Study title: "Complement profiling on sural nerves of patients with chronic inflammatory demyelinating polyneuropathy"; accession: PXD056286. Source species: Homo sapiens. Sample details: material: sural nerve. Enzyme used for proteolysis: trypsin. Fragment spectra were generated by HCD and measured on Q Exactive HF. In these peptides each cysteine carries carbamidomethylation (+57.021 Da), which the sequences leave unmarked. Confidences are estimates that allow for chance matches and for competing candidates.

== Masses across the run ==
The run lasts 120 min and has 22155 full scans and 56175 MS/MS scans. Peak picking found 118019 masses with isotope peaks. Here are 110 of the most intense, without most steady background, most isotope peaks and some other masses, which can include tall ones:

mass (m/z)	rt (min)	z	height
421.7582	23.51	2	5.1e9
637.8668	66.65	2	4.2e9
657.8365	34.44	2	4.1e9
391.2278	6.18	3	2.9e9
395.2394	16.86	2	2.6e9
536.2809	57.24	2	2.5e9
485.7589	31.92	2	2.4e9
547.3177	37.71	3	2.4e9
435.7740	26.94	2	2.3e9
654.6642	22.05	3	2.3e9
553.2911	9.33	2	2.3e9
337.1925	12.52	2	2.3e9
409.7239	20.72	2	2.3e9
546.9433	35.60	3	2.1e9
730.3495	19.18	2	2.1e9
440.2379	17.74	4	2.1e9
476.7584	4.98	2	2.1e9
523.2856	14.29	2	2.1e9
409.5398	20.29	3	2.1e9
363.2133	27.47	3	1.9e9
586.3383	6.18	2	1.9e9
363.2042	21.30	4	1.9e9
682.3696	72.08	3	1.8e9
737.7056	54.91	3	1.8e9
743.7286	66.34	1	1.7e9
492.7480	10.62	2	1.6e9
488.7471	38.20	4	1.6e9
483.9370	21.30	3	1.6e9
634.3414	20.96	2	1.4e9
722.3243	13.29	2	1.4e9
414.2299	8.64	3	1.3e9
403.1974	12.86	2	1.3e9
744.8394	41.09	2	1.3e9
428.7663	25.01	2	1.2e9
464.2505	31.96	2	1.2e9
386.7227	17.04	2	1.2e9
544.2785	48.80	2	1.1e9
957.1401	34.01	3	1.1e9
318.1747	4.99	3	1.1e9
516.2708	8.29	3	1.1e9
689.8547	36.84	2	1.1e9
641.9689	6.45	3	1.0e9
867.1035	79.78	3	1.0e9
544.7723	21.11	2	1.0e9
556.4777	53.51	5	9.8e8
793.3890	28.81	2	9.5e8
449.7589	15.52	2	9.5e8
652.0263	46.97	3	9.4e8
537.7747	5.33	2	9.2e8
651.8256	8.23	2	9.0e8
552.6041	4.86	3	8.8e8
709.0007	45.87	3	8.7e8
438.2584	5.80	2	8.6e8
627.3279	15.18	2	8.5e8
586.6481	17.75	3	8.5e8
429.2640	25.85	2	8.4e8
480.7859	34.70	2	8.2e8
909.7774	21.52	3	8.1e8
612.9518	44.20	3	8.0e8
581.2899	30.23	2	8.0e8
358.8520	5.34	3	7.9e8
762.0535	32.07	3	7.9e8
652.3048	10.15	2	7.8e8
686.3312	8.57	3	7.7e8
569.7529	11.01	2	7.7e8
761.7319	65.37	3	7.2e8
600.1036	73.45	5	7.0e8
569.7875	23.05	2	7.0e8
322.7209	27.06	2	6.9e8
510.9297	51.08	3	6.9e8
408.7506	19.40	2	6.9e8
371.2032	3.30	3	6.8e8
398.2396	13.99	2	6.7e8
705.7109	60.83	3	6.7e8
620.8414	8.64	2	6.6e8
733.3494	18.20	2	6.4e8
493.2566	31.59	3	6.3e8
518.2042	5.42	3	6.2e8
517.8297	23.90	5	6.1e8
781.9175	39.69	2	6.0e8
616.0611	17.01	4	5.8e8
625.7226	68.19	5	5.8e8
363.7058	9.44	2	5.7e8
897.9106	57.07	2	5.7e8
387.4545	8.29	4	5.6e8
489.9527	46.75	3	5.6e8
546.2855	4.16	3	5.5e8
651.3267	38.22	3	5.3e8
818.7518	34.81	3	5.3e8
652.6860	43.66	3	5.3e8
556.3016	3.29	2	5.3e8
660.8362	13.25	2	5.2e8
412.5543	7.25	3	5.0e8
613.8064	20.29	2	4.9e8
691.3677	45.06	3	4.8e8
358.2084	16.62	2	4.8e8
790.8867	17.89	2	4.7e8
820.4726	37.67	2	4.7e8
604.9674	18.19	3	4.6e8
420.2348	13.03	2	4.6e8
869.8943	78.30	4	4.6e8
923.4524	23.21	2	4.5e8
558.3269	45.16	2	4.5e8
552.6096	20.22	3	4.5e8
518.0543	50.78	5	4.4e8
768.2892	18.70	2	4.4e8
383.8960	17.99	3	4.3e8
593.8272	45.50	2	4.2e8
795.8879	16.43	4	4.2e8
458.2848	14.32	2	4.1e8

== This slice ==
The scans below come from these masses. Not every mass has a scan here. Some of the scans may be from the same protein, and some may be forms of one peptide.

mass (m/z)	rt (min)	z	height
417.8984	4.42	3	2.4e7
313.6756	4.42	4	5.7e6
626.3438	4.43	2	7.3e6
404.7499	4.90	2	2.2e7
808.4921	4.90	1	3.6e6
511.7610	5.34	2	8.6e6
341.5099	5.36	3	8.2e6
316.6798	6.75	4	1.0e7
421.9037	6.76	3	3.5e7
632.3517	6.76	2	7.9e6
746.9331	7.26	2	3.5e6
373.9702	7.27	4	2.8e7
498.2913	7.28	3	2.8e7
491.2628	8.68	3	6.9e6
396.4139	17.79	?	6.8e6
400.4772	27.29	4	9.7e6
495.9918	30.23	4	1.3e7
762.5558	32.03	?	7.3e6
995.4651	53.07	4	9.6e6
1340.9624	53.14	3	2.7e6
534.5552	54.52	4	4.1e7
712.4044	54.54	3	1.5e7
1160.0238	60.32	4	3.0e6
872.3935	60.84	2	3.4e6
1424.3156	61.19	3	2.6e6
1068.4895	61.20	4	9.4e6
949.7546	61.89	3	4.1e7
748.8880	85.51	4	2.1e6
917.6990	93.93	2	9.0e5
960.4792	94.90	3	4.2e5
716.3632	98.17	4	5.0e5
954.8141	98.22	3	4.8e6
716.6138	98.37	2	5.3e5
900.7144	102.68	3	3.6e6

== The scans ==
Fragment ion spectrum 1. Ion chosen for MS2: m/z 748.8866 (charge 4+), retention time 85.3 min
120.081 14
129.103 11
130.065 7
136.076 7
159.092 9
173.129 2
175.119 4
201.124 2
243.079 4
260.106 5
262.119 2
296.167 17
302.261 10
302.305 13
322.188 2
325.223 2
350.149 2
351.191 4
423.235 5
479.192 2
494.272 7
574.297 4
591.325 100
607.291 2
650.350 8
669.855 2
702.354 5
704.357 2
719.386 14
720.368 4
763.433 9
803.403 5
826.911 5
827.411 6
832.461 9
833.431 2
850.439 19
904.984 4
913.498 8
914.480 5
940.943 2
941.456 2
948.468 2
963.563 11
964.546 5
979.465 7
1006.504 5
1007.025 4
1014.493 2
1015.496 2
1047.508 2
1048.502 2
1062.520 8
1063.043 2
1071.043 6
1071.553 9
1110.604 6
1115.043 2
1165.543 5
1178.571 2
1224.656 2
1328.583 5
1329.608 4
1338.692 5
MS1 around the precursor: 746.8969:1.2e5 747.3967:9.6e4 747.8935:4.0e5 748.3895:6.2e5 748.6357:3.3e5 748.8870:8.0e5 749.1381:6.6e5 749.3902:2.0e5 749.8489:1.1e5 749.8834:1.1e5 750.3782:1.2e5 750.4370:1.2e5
Peptide call: KSLYSAISLFNNPVKYWEMQPATFR at M+2 (prob. 99%)
Source protein: Asporin (ASPN, Q9BXN1)
Peaks accounted for: 591.33 y(5); 850.44 y(7); 296.17 y(5)++; 719.39 y(6); 120.08 Imm-F; 963.56 b(9); 763.43 b(7); 1071.55 b(18)++ isotope; 159.09 Imm-W; 832.46 b(8)-H2O; 913.50 b(16)++; 650.35 b(6); 1062.52 y(17)-NH3++; 136.08 Imm-Y; 979.47 y(8); 494.27 y(4); 827.41 y(13)++ isotope; 1110.60 b(10); 1071.04 b(18)++; 1328.58 y(10); 803.40 internal PVKYWE; 423.24 y(3); 260.11 internal MQ; 826.91 y(13)++; 702.35 y(6)-NH3; 1165.54 y(9); 1338.69 b(12); 175.12 y(1); 351.19 y(6)-H2O++; 904.98 b(16)-NH3++; 574.30 y(5)-NH3; 669.86 b(12)++; 262.12 internal FN; 1224.66 b(11); 173.13 internal SL-CO; 479.19 internal YWE; 607.29 internal KYWE; 940.94 y(15)++; 322.19 y(2); 325.22 internal PVK; 1014.49 y(16)++; 833.43 b(8)-NH3; 201.12 internal SL; 350.15 internal YW

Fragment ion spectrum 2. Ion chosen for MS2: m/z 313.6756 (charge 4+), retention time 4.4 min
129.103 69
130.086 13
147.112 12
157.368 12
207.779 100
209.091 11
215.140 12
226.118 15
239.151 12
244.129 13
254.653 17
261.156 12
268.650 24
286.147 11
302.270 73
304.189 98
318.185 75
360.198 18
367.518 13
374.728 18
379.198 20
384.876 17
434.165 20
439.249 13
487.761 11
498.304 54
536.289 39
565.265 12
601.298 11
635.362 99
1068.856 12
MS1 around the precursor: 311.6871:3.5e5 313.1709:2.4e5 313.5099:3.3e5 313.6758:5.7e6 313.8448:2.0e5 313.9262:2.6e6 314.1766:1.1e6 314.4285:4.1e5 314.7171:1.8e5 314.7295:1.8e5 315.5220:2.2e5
Peptide call: VREIHLENNK (prob. 99%)
Source protein: Asporin (ASPN, Q9BXN1)
Peaks accounted for: 635.36 b(5); 318.19 b(5)++; 129.10 y(1)-H2O; 498.30 b(4); 374.73 b(6)++; 384.88 y(9)+++; 244.13 y(2)-NH3; 130.09 y(1)-NH3; 439.25 b(7)++; 261.16 y(2); 147.11 y(1); 239.15 b(2)-NH3; 487.76 b(8)-NH3++

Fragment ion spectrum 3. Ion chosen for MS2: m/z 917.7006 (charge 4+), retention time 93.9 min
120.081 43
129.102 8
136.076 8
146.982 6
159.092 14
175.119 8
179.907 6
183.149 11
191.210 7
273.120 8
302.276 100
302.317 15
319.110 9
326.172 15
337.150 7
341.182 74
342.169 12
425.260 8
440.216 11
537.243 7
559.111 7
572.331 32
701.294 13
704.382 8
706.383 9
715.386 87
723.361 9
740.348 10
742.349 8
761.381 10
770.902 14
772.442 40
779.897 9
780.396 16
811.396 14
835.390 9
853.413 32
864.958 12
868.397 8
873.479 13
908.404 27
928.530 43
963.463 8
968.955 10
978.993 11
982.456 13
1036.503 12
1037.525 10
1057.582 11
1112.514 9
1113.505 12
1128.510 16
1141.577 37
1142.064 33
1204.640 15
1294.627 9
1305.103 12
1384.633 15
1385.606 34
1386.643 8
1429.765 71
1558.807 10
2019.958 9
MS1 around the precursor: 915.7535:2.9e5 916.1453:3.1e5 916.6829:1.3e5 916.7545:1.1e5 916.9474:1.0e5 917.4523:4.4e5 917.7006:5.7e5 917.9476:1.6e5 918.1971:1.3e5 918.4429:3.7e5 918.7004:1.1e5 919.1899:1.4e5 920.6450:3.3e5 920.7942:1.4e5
Peptide call: GM[Oxidation]N[Deamidated]ALHVLEMSANPLDNNGIEPGAFEGVTVFHIR at M+1 (prob. 85%)
Source protein: Asporin (ASPN, Q9BXN1)
Peaks accounted for: 715.39 y(13)++; 1429.77 y(13); 120.08 Imm-F; 928.53 y(8); 772.44 y(6); 1141.58 y(21)++; 1385.61 b(13); 572.33 y(4); 853.41 b(8); 780.40 y(14)++ isotope; 326.17 internal PLD; 1204.64 y(10); 770.90 y(14)-H2O++; 982.46 b(9); 1036.50 y(19)++; 864.96 y(16)++; 1113.51 b(10); 1057.58 y(9); 978.99 y(18)++; 1558.81 y(14); 740.35 b(7); 761.38 y(21)+++; 779.90 y(14)++; 706.38 y(13)-H2O++; 425.26 y(3); 175.12 y(1); 273.12 internal SAN

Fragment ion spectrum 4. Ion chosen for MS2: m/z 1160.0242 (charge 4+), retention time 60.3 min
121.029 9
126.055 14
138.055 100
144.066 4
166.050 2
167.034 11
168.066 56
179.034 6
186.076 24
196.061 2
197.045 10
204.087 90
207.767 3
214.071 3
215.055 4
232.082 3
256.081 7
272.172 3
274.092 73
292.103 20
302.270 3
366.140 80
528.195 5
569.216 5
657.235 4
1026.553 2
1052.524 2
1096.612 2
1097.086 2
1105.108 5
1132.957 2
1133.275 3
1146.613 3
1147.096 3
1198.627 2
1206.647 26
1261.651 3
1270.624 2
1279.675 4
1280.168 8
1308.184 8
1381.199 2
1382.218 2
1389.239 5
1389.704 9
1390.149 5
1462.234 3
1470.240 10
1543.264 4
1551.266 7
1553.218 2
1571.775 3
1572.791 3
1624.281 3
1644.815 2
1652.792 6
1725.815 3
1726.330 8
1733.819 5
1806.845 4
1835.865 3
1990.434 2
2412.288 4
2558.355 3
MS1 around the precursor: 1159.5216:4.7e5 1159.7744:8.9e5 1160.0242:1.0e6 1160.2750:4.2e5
Peptide call: not identified

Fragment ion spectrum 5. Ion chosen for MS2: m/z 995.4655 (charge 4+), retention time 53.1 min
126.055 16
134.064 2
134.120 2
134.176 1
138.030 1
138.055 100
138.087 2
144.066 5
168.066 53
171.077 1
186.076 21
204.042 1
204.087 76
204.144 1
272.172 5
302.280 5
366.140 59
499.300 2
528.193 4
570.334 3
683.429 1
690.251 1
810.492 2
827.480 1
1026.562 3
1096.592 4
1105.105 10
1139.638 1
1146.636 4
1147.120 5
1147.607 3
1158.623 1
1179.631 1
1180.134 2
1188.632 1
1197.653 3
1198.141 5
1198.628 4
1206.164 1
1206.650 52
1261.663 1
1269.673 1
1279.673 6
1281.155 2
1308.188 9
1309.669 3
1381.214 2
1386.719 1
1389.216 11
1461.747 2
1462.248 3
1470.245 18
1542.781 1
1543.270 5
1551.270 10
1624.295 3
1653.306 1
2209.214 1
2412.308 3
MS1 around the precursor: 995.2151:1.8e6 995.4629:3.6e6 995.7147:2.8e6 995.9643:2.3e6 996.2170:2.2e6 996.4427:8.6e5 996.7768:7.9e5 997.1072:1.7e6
Peptide call: LGLGNNKITDIEN[Glycan:HexNAc4Hex5Fuc1]GSLANIPR at M+1 (prob. 90%)
Source protein: Asporin (ASPN, Q9BXN1)
Peaks accounted for: 138.06 HexNAc fragment oxonium; 204.09 HexNAc oxonium; 366.14 HexHexNAc oxonium; 168.07 HexNAc-2H2O oxonium; 1206.65 Y1++; 186.08 HexNAc-H2O oxonium; 1470.25 Y4++; 1389.22 Y3++; 1551.27 Y5++; 1105.11 Y0++; 1308.19 Y2++; 1279.67 Y1+Fuc++; 144.07 HexNAc fragment oxonium; 272.17 y(2); 528.19 Hex2HexNAc oxonium; 570.33 y(5); 2412.31 Y1; 1026.56 b(10); 1381.21 Y2+Fuc++; 810.49 b(8); 499.30 y(4); 827.48 y(8); 683.43 y(6); 1139.64 b(11); 2209.21 Y0

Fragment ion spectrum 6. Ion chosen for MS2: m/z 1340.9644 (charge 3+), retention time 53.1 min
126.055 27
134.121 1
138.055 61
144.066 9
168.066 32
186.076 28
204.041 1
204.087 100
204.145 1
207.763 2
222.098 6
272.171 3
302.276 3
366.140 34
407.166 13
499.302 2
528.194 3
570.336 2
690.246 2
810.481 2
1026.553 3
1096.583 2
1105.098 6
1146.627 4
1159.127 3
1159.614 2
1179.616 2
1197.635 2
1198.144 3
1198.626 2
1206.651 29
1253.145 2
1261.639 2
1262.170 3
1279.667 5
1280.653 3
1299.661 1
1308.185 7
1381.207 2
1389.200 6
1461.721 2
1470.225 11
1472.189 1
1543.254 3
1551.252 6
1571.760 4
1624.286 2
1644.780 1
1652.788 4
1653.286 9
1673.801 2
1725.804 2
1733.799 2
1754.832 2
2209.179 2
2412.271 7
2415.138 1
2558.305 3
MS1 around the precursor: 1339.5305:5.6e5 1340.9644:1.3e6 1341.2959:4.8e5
Peptide call: LGLGNNKITDIEN[Glycan:HexNAc5Hex4Fuc1]GSLANIPR at M+2 (prob. 90%)
Source protein: Asporin (ASPN, Q9BXN1)
Peaks accounted for: 204.09 HexNAc oxonium; 138.06 HexNAc fragment oxonium; 366.14 HexHexNAc oxonium; 168.07 HexNAc-2H2O oxonium; 1206.65 Y1++; 186.08 HexNAc-H2O oxonium; 1470.23 Y4++; 144.07 HexNAc fragment oxonium; 1308.19 Y2++; 2412.27 Y1; 1389.20 Y3++; 1105.10 Y0++; 1551.25 Y5++; 1279.67 Y1+Fuc++; 1280.65 y(12)-H2O; 528.19 Hex2HexNAc oxonium; 272.17 y(2); 1026.55 b(10); 2558.31 Y1+Fuc; 810.48 b(8); 570.34 y(5); 2209.18 Y0; 1381.21 Y2+Fuc++; 499.30 y(4)

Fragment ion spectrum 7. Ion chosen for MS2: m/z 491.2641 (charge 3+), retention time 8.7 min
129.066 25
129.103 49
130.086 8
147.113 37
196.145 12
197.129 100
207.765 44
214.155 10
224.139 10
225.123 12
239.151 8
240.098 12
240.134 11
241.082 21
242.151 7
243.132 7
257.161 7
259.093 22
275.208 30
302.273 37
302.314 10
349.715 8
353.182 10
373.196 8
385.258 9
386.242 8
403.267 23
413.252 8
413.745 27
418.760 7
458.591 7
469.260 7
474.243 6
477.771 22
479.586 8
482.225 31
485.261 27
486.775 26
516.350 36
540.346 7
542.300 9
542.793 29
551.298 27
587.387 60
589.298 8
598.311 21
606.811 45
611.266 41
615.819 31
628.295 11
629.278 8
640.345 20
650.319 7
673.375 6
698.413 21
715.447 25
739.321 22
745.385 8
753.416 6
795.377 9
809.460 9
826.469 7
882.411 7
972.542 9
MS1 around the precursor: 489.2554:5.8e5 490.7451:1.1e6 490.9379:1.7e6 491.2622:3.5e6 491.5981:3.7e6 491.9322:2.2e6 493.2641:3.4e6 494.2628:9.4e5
Peptide call: QLEEEQQALQKK (prob. 99%)
Source protein: Tropomyosin beta chain (TPM2, P07951)
Peaks accounted for: 587.39 y(5); 129.10 y(1)-H2O; 606.81 y(10)-H2O++; 611.27 b(5)-H2O; 147.11 y(1); 516.35 y(4); 615.82 y(10)++; 482.23 b(4)-H2O; 275.21 y(2); 413.75 y(7)-NH3++; 551.30 y(9)++; 485.26 p-H2O+++; 486.78 y(8)++; 715.45 y(6); 403.27 y(3); 259.09 internal EE; 739.32 b(6)-H2O; 477.77 y(8)-H2O++; 241.08 internal EE-H2O; 698.41 y(6)-NH3; 225.12 b(2)-NH3; 224.14 b(2)-H2O; 353.18 b(3)-H2O; 214.16 a(2); 972.54 y(8); 385.26 y(3)-H2O; 130.09 y(1)-NH3; 629.28 b(5); 386.24 y(3)-NH3; 349.72 y(6)-NH3++; 242.15 b(2); 243.13 internal LE; 257.16 internal QK

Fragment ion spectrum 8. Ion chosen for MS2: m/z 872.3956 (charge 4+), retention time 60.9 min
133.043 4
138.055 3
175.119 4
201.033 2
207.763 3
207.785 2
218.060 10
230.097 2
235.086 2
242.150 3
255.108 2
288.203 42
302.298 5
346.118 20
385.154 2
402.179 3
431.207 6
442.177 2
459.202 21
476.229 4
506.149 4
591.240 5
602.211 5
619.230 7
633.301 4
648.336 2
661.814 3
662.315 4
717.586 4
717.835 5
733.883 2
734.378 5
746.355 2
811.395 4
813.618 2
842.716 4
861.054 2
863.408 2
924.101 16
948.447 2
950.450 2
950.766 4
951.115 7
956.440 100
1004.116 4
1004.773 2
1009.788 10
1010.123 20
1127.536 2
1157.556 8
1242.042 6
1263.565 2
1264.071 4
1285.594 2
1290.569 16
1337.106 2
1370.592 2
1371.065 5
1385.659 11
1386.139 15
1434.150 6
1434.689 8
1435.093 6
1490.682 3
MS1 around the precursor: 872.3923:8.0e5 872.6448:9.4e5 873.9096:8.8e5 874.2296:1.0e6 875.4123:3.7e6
Peptide call: GCQLCPPFGSEGFREICPAGPGYHYSASDLR at M+1 (prob. 99%)
Source protein: Latent-transforming growth factor beta-binding protein 4 (LTBP4, Q8N2S1)
Peaks accounted for: 956.44 y(26)+++; 288.20 y(2); 459.20 b(4); 346.12 b(3); 1010.12 y(27)+++ isotope; 924.10 y(25)+++; 1385.66 y(25)++; 218.06 b(2); 1009.79 y(27)+++; 619.23 b(5); 1434.15 y(26)++; 431.21 a(4); 602.21 b(5)-NH3; 591.24 a(5); 633.30 y(11)++; 811.40 y(7); 175.12 y(1); 1264.07 y(23)++ isotope; 842.72 y(23)+++; 662.32 y(12)++ isotope; 133.04 Imm-C(cam); 242.15 internal QL; 1490.68 y(14); 402.18 internal CQL; 661.81 y(12)++; 1263.57 y(23)++; 648.34 y(6); 1337.11 y(24)++; 948.45 y(8); 442.18 b(4)-NH3

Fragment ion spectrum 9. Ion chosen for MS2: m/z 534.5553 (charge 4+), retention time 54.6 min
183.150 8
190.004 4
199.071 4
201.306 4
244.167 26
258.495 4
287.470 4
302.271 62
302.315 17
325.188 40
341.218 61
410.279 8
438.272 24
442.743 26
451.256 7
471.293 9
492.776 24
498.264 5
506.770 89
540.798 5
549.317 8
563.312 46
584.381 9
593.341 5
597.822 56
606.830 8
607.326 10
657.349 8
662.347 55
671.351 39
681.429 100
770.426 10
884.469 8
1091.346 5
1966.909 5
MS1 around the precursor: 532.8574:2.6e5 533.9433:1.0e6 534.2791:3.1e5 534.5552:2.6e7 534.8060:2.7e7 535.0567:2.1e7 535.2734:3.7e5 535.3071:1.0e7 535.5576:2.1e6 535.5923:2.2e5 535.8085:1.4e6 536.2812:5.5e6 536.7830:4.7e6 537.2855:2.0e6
Peptide call: RLYLSHNQLSEIPLNLPK (prob. 99%)
Source protein: Asporin (ASPN, Q9BXN1)
Peaks accounted for: 681.43 y(6); 506.77 b(8)++; 341.22 y(6)++; 597.82 b(10)-H2O++; 662.35 b(11)-H2O++; 563.31 b(9)++; 325.19 internal PLN; 671.35 b(11)++; 244.17 y(2); 442.74 b(7)++; 438.27 internal IPLN; 770.43 b(6); 607.33 b(10)++ isotope; 471.29 y(4); 584.38 y(5); 884.47 b(7); 606.83 b(10)++; 498.26 b(8)-NH3++

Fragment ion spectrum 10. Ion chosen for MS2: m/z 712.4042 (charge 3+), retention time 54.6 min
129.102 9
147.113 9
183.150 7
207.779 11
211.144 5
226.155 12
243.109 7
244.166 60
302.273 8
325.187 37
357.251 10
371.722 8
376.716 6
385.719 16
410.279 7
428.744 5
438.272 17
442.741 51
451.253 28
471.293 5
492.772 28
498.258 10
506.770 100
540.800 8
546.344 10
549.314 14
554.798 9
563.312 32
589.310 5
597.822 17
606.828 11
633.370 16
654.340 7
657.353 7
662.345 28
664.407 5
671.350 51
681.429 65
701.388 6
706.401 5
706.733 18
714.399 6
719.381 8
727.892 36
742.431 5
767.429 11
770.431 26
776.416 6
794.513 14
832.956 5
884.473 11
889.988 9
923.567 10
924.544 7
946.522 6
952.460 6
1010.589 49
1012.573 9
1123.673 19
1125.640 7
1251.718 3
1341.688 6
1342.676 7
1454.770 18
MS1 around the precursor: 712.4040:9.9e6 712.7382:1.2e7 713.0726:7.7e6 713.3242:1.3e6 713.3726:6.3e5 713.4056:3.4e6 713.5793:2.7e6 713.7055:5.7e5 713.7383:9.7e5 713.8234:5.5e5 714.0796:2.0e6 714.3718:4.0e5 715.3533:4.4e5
Same neutral mass as scan 9, in a different charge state and at about the same time. The peaks in common include scan 9's b(7)++, b(8)++, b(9)++, b(10)++, b(11)++, y(2), y(4) and y(6).
Peptide call: RLYLSHNQLSEIPLNLPK (prob. 99%)
Source protein: Asporin (ASPN, Q9BXN1)
Peaks accounted for: 506.77 b(8)++; 681.43 y(6); 244.17 y(2); 442.74 b(7)++; 671.35 b(11)++; 1010.59 y(9); 325.19 internal PLN; 727.89 b(12)++; 563.31 b(9)++; 662.35 b(11)-H2O++; 770.43 b(6); 1123.67 y(10); 706.73 p-NH3+++; 1454.77 b(12); 438.27 internal IPLN; 597.82 b(10)-H2O++; 633.37 b(5); 385.72 b(6)++; 794.51 y(7); 226.16 y(2)-H2O; 884.47 b(7); 606.83 b(10)++; 498.26 b(8)-NH3++; 546.34 b(4); 357.25 y(3); 554.80 b(9)-NH3++; 147.11 y(1); 889.99 b(15)++; 129.10 y(1)-H2O; 719.38 b(12)-NH3++; 243.11 internal NQ; 183.15 internal IP-CO; 946.52 b(16)++; 1341.69 b(11); 376.72 b(6)-H2O++; 776.42 b(13)++; 664.41 y(6)-NH3; 211.14 internal IP; 832.96 b(14)++; 471.29 y(4); 742.43 a(6); 706.40 p-H2O+++

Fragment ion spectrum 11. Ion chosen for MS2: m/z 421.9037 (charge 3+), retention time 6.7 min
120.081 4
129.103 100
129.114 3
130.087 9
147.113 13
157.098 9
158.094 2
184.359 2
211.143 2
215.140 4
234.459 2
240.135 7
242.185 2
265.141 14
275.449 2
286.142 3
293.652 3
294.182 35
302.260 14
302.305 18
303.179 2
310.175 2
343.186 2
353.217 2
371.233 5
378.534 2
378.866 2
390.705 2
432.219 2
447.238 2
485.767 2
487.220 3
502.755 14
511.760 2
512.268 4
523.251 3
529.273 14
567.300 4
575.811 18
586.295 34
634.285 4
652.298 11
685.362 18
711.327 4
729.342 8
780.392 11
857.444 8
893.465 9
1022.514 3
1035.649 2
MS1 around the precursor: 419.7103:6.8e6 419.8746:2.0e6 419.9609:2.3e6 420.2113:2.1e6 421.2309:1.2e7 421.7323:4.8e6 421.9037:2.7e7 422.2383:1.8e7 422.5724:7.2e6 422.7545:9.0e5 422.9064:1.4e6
Peptide call: IKEIKENDFK (prob. 99%)
Source protein: Asporin (ASPN, Q9BXN1)
Peaks accounted for: 129.10 y(1)-H2O; 294.18 y(2); 575.81 y(9)++; 502.76 y(8)-H2O++; 147.11 y(1); 780.39 y(6); 652.30 y(5); 893.47 y(7); 130.09 y(1)-NH3; 371.23 b(3); 120.08 Imm-F; 634.29 y(5)-H2O; 567.30 y(9)-NH3++; 523.25 y(4); 1022.51 y(8); 511.76 y(8)++; 353.22 b(3)-H2O; 485.77 b(8)++; 447.24 y(7)++; 242.19 b(2); 390.71 y(6)++

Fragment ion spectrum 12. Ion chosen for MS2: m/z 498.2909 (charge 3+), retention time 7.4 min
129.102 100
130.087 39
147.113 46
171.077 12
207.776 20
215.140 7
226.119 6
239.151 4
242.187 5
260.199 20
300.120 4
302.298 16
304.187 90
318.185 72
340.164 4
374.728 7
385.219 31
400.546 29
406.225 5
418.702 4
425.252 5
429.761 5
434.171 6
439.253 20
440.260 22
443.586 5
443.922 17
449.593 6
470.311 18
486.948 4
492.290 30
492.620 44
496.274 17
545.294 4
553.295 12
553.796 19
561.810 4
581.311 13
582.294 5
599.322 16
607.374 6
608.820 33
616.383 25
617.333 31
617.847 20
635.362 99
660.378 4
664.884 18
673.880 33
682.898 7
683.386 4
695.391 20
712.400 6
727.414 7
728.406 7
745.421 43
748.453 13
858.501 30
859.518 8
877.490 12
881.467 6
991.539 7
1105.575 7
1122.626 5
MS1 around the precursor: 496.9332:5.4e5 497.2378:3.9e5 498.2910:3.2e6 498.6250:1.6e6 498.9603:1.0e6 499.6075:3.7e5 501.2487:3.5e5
Compared with scan 2, the neutral mass is about 241.18 Da heavier. Recurring here: that scan's b(5), b(5)++, b(6)++, b(7)++ and y(1).
Peptide call: VREIHLENNKLK (prob. 99%)
Source protein: Asporin (ASPN, Q9BXN1)
Peaks accounted for: 129.10 y(1)-H2O; 635.36 b(5); 318.19 b(5)++; 147.11 y(1); 492.62 p-NH3+++; 745.42 y(6); 130.09 y(1)-NH3; 608.82 b(10)-NH3++; 673.88 b(11)++; 385.22 b(3); 617.33 b(10)++; 492.29 p-H2O+++; 858.50 y(7); 616.38 y(5); 439.25 b(7)++; 260.20 y(2); 664.88 b(11)-H2O++; 496.27 b(8)++; 748.45 b(6); 553.30 b(9)++; 877.49 b(7); 727.41 y(6)-H2O; 991.54 b(8); 1105.58 b(9); 728.41 y(6)-NH3; 374.73 b(6)++; 429.76 y(7)++; 242.19 y(2)-H2O; 239.15 b(2)-NH3

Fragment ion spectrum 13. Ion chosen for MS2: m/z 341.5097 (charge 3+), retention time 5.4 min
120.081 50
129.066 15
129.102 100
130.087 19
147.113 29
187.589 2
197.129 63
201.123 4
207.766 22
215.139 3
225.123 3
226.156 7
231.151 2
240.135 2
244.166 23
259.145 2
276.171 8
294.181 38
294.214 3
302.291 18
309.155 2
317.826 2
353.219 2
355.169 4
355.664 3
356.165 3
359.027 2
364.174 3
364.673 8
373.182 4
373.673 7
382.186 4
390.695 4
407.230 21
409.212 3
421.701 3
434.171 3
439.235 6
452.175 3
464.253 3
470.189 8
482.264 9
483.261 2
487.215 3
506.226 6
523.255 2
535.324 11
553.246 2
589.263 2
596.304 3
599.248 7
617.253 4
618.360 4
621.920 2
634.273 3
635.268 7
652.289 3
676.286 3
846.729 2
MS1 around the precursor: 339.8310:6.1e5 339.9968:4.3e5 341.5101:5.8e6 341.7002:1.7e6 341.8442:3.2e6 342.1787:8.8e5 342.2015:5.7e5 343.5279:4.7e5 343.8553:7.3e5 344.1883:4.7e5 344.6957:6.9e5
Relative to scan 11, this peptide measures about 241.18 Da lighter. The peaks in common include that scan's y(1), y(2), y(4), y(5) and y(6)++.
Peptide call: EIKENDFK (prob. 99%)
Source protein: Asporin (ASPN, Q9BXN1)
Peaks accounted for: 129.10 y(1)-H2O; 120.08 Imm-F; 294.18 y(2); 147.11 y(1); 130.09 y(1)-NH3; 482.26 b(4)-H2O; 276.17 y(2)-H2O; 635.27 y(5)-NH3; 506.23 y(4)-NH3; 382.19 y(6)-NH3++; 390.70 y(6)++; 487.22 internal KEND; 215.14 a(2); 652.29 y(5); 225.12 b(2)-H2O; 356.17 b(6)-H2O++; 596.30 b(5)-H2O; 409.21 y(3); 634.27 y(5)-H2O; 523.26 y(4); 353.22 b(3)-H2O

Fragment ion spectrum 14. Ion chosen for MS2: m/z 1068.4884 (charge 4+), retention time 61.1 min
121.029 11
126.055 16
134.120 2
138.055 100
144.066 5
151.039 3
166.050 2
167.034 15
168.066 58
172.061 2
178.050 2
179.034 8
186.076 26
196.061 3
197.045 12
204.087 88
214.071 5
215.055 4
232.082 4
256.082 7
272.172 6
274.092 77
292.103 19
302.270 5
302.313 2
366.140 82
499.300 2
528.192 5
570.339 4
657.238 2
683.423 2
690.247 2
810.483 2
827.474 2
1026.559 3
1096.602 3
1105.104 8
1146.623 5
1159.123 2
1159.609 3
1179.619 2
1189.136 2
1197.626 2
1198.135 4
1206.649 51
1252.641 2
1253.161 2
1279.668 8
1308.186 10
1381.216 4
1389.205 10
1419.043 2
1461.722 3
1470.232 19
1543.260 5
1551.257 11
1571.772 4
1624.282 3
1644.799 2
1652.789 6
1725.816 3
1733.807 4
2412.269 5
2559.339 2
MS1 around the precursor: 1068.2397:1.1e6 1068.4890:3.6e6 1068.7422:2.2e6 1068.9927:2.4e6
Peptide call: LGLGNNKITDIEN[Glycan:HexNAc4Hex5Fuc1NeuAc1]GSLANIPR at M+2 (prob. 90%)
Source protein: Asporin (ASPN, Q9BXN1)
Peaks accounted for: 138.06 HexNAc fragment oxonium; 204.09 HexNAc oxonium; 366.14 HexHexNAc oxonium; 274.09 NeuAc-H2O oxonium; 168.07 HexNAc-2H2O oxonium; 1206.65 Y1++; 186.08 HexNAc-H2O oxonium; 292.10 NeuAc oxonium; 1470.23 Y4++; 1551.26 Y5++; 1308.19 Y2++; 1389.21 Y3++; 1279.67 Y1+Fuc++; 1105.10 Y0++; 272.17 y(2); 528.19 Hex2HexNAc oxonium; 2412.27 Y1; 144.07 HexNAc fragment oxonium; 1381.22 Y2+Fuc++; 570.34 y(5); 1026.56 b(10); 810.48 b(8); 499.30 y(4); 657.24 HexHexNAcNeuAc oxonium; 683.42 y(6); 827.47 y(8)

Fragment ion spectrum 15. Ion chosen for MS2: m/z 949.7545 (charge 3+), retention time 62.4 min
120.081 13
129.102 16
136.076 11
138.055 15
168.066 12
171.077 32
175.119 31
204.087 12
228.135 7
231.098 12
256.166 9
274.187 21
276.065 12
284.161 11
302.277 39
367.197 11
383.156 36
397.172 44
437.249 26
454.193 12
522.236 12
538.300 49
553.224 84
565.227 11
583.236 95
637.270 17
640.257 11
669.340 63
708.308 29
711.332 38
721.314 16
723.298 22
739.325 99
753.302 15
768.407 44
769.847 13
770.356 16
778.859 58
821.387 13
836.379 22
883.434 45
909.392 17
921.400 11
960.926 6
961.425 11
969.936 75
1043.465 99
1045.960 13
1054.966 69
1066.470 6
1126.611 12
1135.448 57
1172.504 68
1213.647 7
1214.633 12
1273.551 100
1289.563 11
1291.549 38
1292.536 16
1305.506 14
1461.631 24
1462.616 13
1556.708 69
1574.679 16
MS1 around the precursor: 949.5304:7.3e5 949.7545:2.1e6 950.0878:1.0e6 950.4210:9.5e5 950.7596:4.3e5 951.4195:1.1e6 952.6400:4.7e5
Peptide call: none found

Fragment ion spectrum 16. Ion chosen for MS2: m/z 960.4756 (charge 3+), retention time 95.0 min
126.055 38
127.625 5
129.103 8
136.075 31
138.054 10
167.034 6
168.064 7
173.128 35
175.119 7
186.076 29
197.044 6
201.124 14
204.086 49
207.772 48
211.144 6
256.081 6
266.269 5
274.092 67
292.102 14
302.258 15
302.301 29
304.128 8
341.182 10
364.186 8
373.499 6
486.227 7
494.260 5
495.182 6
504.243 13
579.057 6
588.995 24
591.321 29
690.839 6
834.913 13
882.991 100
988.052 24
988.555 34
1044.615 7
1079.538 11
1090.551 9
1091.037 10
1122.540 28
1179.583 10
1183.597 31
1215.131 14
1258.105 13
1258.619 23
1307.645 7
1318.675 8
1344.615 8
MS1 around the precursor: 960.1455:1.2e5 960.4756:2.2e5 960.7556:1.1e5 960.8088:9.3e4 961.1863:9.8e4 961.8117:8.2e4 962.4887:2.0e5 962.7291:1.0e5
Peptide call: SLYSAISLFN[Deamidated]NPVKYWEM[Oxidation]QPATFR (prob. 40%) or SLYSAISLFNN[Deamidated]PVKYWEM[Oxidation]QPATFR (prob. 35%)
The site of the modification is ambiguous.
Source protein: Asporin (ASPN, Q9BXN1), if the peptide is right
Peaks accounted for, taking the likeliest candidate: 173.13 a(2); 136.08 Imm-Y; 591.32 y(5); 1258.62 y(21)++; 201.12 b(2); 834.91 y(13)++; 504.24 b(5)-H2O; 1079.54 y(17)++; 1179.58 y(19)++; 1344.62 y(10); 364.19 b(3); 175.12 y(1)

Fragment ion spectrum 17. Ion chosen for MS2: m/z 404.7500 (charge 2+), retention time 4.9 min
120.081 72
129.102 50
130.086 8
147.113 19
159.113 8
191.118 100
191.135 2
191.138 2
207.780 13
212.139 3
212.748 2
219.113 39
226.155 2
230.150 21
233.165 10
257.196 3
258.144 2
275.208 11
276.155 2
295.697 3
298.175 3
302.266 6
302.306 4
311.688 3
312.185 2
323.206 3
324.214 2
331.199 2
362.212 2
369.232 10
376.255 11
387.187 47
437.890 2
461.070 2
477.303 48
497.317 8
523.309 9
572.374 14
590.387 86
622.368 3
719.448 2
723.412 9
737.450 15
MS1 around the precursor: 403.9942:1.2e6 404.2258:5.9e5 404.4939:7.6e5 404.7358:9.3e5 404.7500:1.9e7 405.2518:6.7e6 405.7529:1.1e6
Peptide call: AFLTTKK (prob. 99%)
Source protein: Asporin (ASPN, Q9BXN1)
Peaks accounted for: 191.12 a(2); 590.39 y(5); 120.08 Imm-F; 129.10 y(1)-H2O; 477.30 y(4); 219.11 b(2); 230.15 y(4)-H2O++; 147.11 y(1); 737.45 y(6); 572.37 y(5)-H2O; 376.26 y(3); 275.21 y(2); 369.23 y(6)++; 130.09 y(1)-NH3; 295.70 y(5)++; 257.20 y(2)-H2O; 719.45 y(6)-H2O; 331.20 internal TTK

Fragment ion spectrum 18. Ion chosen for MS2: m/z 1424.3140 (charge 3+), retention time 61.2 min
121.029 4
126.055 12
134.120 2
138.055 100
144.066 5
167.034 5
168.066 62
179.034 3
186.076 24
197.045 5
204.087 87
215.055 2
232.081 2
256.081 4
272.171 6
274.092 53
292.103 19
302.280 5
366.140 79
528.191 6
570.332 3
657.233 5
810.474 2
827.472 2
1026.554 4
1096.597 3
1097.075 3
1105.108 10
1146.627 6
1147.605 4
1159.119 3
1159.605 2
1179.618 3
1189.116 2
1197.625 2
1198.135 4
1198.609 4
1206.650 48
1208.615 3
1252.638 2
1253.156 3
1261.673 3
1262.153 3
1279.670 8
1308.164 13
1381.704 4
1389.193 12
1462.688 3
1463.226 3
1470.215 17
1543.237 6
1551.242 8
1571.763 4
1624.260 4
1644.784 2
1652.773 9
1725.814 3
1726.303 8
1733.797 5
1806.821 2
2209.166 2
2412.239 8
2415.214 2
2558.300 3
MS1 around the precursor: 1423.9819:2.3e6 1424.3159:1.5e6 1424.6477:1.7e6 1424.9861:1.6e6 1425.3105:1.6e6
Peptide call: LGLGNNKITDIEN[Glycan:HexNAc4Hex5Fuc1NeuAc1]GSLANIPR at M+2 (prob. 90%)
Source protein: Asporin (ASPN, Q9BXN1)
Peaks accounted for: 138.06 HexNAc fragment oxonium; 204.09 HexNAc oxonium; 366.14 HexHexNAc oxonium; 168.07 HexNAc-2H2O oxonium; 274.09 NeuAc-H2O oxonium; 1206.65 Y1++; 186.08 HexNAc-H2O oxonium; 292.10 NeuAc oxonium; 1470.22 Y4++; 1308.16 Y2++; 1389.19 Y3++; 1105.11 Y0++; 2412.24 Y1; 1551.24 Y5++; 1279.67 Y1+Fuc++; 528.19 Hex2HexNAc oxonium; 272.17 y(2); 657.23 HexHexNAcNeuAc oxonium; 144.07 HexNAc fragment oxonium; 1026.55 b(10); 1381.70 y(13)-H2O; 2558.30 Y1+Fuc; 570.33 y(5); 2209.17 Y0; 810.47 b(8); 827.47 y(8)

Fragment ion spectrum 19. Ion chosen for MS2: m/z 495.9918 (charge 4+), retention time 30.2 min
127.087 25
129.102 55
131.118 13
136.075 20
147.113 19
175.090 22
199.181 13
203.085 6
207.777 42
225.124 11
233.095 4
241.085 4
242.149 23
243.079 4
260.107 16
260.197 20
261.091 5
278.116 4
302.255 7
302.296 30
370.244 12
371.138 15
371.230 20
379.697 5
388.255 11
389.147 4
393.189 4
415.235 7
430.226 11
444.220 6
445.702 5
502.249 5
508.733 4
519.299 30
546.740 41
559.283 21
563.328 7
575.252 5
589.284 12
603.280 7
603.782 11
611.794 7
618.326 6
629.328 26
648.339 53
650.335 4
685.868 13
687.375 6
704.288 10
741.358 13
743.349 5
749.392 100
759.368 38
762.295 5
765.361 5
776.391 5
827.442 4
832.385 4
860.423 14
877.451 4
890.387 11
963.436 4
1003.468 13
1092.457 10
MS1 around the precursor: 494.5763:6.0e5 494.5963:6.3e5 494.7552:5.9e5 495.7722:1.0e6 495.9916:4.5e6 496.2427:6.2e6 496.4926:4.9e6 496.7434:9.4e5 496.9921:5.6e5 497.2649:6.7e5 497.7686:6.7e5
Peptide call: AMKDEEKMELQEMQLK (prob. 50%) or AMKDEEKMEIQEMQLK (prob. 50%)
These differ only by I and L, which have the same mass.
Source protein: Tropomyosin beta chain (TPM2, P07951) (or a close relative)
Peaks accounted for, taking the likeliest candidate: 129.10 y(1)-H2O; 648.34 y(5); 546.74 b(9)++; 759.37 y(6)-NH3; 519.30 y(4); 175.09 a(2); 371.23 y(3)-NH3; 260.20 y(2); 147.11 y(1); 371.14 internal QEM-H2O; 370.24 y(3)-H2O; 388.26 y(3); 1092.46 b(9); 704.29 b(6); 603.28 b(10)++; 203.09 b(2); 575.25 b(5); 379.70 y(6)-H2O++; 776.39 y(6); 963.44 b(8); 832.39 b(7); 389.15 internal QEM

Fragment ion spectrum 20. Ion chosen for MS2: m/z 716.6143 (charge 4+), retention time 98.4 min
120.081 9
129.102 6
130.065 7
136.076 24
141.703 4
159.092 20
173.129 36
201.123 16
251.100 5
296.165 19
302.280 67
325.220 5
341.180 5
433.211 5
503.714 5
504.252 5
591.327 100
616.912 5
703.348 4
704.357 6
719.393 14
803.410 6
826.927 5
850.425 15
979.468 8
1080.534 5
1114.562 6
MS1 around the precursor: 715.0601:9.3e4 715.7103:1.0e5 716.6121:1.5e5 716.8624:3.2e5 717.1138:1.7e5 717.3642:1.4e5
Peptide call: SLYSAISLFNNPVKYWEMQPATFR at M+1 (prob. 90%)
Source protein: Asporin (ASPN, Q9BXN1)
Peaks accounted for: 591.33 y(5); 173.13 a(2); 136.08 Imm-Y; 159.09 Imm-W; 296.17 y(5)++; 201.12 b(2); 850.43 y(7); 719.39 y(6); 120.08 Imm-F; 979.47 y(8); 1114.56 y(18)++; 803.41 internal PVKYWE; 704.36 b(7)-H2O; 504.25 b(5)-H2O; 826.93 y(13)++; 433.21 b(4)-H2O

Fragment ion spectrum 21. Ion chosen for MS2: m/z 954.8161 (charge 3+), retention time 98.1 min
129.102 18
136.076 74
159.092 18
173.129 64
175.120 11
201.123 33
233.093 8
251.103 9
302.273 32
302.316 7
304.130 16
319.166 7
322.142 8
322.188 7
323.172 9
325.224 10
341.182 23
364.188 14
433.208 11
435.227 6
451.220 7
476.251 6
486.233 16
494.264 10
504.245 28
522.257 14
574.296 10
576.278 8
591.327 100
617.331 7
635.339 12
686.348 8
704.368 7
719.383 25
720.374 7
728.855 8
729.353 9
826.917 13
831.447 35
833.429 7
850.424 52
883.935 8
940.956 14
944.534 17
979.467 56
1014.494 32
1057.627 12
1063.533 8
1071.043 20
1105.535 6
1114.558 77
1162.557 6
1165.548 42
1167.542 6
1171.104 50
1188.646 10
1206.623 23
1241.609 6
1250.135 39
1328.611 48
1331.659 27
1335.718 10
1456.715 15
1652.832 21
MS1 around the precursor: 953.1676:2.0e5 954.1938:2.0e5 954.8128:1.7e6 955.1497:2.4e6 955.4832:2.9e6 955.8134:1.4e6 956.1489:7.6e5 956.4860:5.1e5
Peptide call: SLYSAISLFNNPVKYWEMQPATFR (prob. 99%)
Source protein: Asporin (ASPN, Q9BXN1)
Peaks accounted for: 591.33 y(5); 1114.56 y(18)++; 136.08 Imm-Y; 173.13 a(2); 979.47 y(8); 850.42 y(7); 1171.10 y(19)++; 1328.61 y(10); 1165.55 y(9); 1250.14 y(21)++; 201.12 b(2); 1014.49 y(16)++; 504.25 b(5)-H2O; 1331.66 y(22)++; 719.38 y(6); 1206.62 y(20)++; 1652.83 y(13); 1071.04 y(17)++; 159.09 Imm-W; 304.13 internal YSA-H2O; 1456.72 y(11); 364.19 b(3); 522.26 b(5); 940.96 y(15)++; 826.92 y(13)++; 635.34 b(6); 175.12 y(1); 433.21 b(4)-H2O; 494.26 y(4); 574.30 y(5)-NH3; 325.22 internal PVK; 251.10 internal YS; 729.35 y(11)++ isotope; 883.94 y(14)++; 728.86 y(11)++; 233.09 internal YS-H2O; 322.14 internal YSA; 1063.53 b(18)-H2O++; 451.22 b(4); 617.33 b(6)-H2O; 704.37 b(7)-H2O; 322.19 y(2); 435.23 internal LYSA; 1105.54 y(18)-H2O++; 1241.61 y(21)-NH3++

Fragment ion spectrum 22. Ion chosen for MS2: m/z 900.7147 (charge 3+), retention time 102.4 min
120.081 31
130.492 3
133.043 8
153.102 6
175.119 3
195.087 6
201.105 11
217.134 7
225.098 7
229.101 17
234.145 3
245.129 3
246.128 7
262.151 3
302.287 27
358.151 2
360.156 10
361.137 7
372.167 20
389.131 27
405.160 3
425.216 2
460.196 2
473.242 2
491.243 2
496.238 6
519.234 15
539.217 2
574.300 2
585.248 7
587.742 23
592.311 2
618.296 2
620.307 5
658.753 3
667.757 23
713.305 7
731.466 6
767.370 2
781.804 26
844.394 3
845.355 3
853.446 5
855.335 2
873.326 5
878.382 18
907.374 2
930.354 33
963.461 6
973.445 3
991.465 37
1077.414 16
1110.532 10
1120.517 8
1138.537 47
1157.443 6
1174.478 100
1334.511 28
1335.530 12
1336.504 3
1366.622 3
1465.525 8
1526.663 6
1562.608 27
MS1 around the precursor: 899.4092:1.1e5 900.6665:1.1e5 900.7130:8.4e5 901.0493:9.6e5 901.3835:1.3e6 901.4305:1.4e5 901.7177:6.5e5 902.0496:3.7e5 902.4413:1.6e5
Peptide call: SHFFPFDLFPMCPFGCQCYSR (prob. 99%)
Source protein: Asporin (ASPN, Q9BXN1)
Peaks accounted for: 1174.48 y(9); 1138.54 b(9); 991.47 b(8); 930.35 y(7); 120.08 Imm-F; 1334.51 y(10); 389.13 internal PMC; 1562.61 y(12); 781.80 y(12)++; 587.74 y(9)++; 667.76 y(10)++; 372.17 b(3); 878.38 b(7); 229.10 internal PM; 1077.41 y(8); 519.23 b(4); 201.11 internal PM-CO; 360.16 internal PFD; 133.04 Imm-C(cam); 1120.52 b(9)-H2O; 713.31 y(5); 225.10 b(2); 585.25 y(4); 496.24 b(8)++; 1157.44 y(9)-NH3; 1526.66 b(12); 873.33 y(6); 620.31 internal PFDLF; 175.12 y(1); 245.13 y(2)-NH3; 1366.62 b(11); 973.45 b(8)-H2O; 262.15 y(2); 405.16 internal CPF; 658.75 y(10)-H2O++; 855.34 y(13)++; 425.22 y(3); 473.24 internal PFDL; 491.24 a(4); 539.22 y(8)++; 618.30 b(10)++

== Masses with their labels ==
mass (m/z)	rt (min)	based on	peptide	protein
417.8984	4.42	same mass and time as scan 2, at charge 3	VREIHLENNK	ASPN
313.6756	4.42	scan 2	VREIHLENNK	ASPN
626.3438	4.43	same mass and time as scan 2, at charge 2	VREIHLENNK	ASPN
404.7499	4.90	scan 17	AFLTTKK	ASPN
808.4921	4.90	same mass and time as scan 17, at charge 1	AFLTTKK	ASPN
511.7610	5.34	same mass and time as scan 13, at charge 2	EIKENDFK	ASPN
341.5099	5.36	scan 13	EIKENDFK	ASPN
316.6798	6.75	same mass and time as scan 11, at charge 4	IKEIKENDFK	ASPN
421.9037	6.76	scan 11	IKEIKENDFK	ASPN
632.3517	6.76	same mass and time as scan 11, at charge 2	IKEIKENDFK	ASPN
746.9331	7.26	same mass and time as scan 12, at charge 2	VREIHLENNKLK	ASPN
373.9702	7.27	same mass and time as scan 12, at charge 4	VREIHLENNKLK	ASPN
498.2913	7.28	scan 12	VREIHLENNKLK	ASPN
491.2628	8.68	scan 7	QLEEEQQALQKK	TPM2
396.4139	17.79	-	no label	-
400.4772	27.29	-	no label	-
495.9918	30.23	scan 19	AMKDEEKMELQEMQLK (I or L uncertain)	TPM2 (or a close relative)
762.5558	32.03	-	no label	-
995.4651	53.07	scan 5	LGLGNNKITDIEN[Glycan:HexNAc4Hex5Fuc1]GSLANIPR at M+1	ASPN
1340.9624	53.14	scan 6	LGLGNNKITDIEN[Glycan:HexNAc5Hex4Fuc1]GSLANIPR at M+2	ASPN
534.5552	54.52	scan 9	RLYLSHNQLSEIPLNLPK	ASPN
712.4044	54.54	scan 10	RLYLSHNQLSEIPLNLPK	ASPN
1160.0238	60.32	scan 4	no label	-
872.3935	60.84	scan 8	GCQLCPPFGSEGFREICPAGPGYHYSASDLR at M+1	LTBP4
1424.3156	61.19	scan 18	LGLGNNKITDIEN[Glycan:HexNAc4Hex5Fuc1NeuAc1]GSLANIPR at M+2	ASPN
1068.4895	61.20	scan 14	LGLGNNKITDIEN[Glycan:HexNAc4Hex5Fuc1NeuAc1]GSLANIPR at M+2	ASPN
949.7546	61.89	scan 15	no label	-
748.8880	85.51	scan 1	KSLYSAISLFNNPVKYWEMQPATFR at M+2	ASPN
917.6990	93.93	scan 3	GM[Oxidation]N[Deamidated]ALHVLEMSANPLDNNGIEPGAFEGVTVFHIR at M+1	ASPN
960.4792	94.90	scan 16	SLYSAISLFN[Deamidated]NPVKYWEM[Oxidation]QPATFR (only a guess)	ASPN, if the peptide is right
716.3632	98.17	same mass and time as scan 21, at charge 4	SLYSAISLFNNPVKYWEMQPATFR	ASPN
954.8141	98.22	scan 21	SLYSAISLFNNPVKYWEMQPATFR	ASPN
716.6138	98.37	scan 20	SLYSAISLFNNPVKYWEMQPATFR at M+1	ASPN
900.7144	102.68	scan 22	SHFFPFDLFPMCPFGCQCYSR	ASPN

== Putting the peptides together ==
- Scans 1, 2, 3, 5, 6, 9, 10, 11, 12, 13, 14, 17, 18, 20, 21 and 22: 11 peptides of Asporin (ASPN, Q9BXN1). These scans cover residues 64-84, 114-123, 145-151, 154-171, 193-226, 270-302 and 341-365 of its 380 residues. Scan 16 may belong here too.
- Scans 7 and 19: 2 peptides of Tropomyosin beta chain (TPM2, P07951). These scans cover residues 38-49 and 134-149 of its 284 residues. 1 of the peptides could also come from a close relative.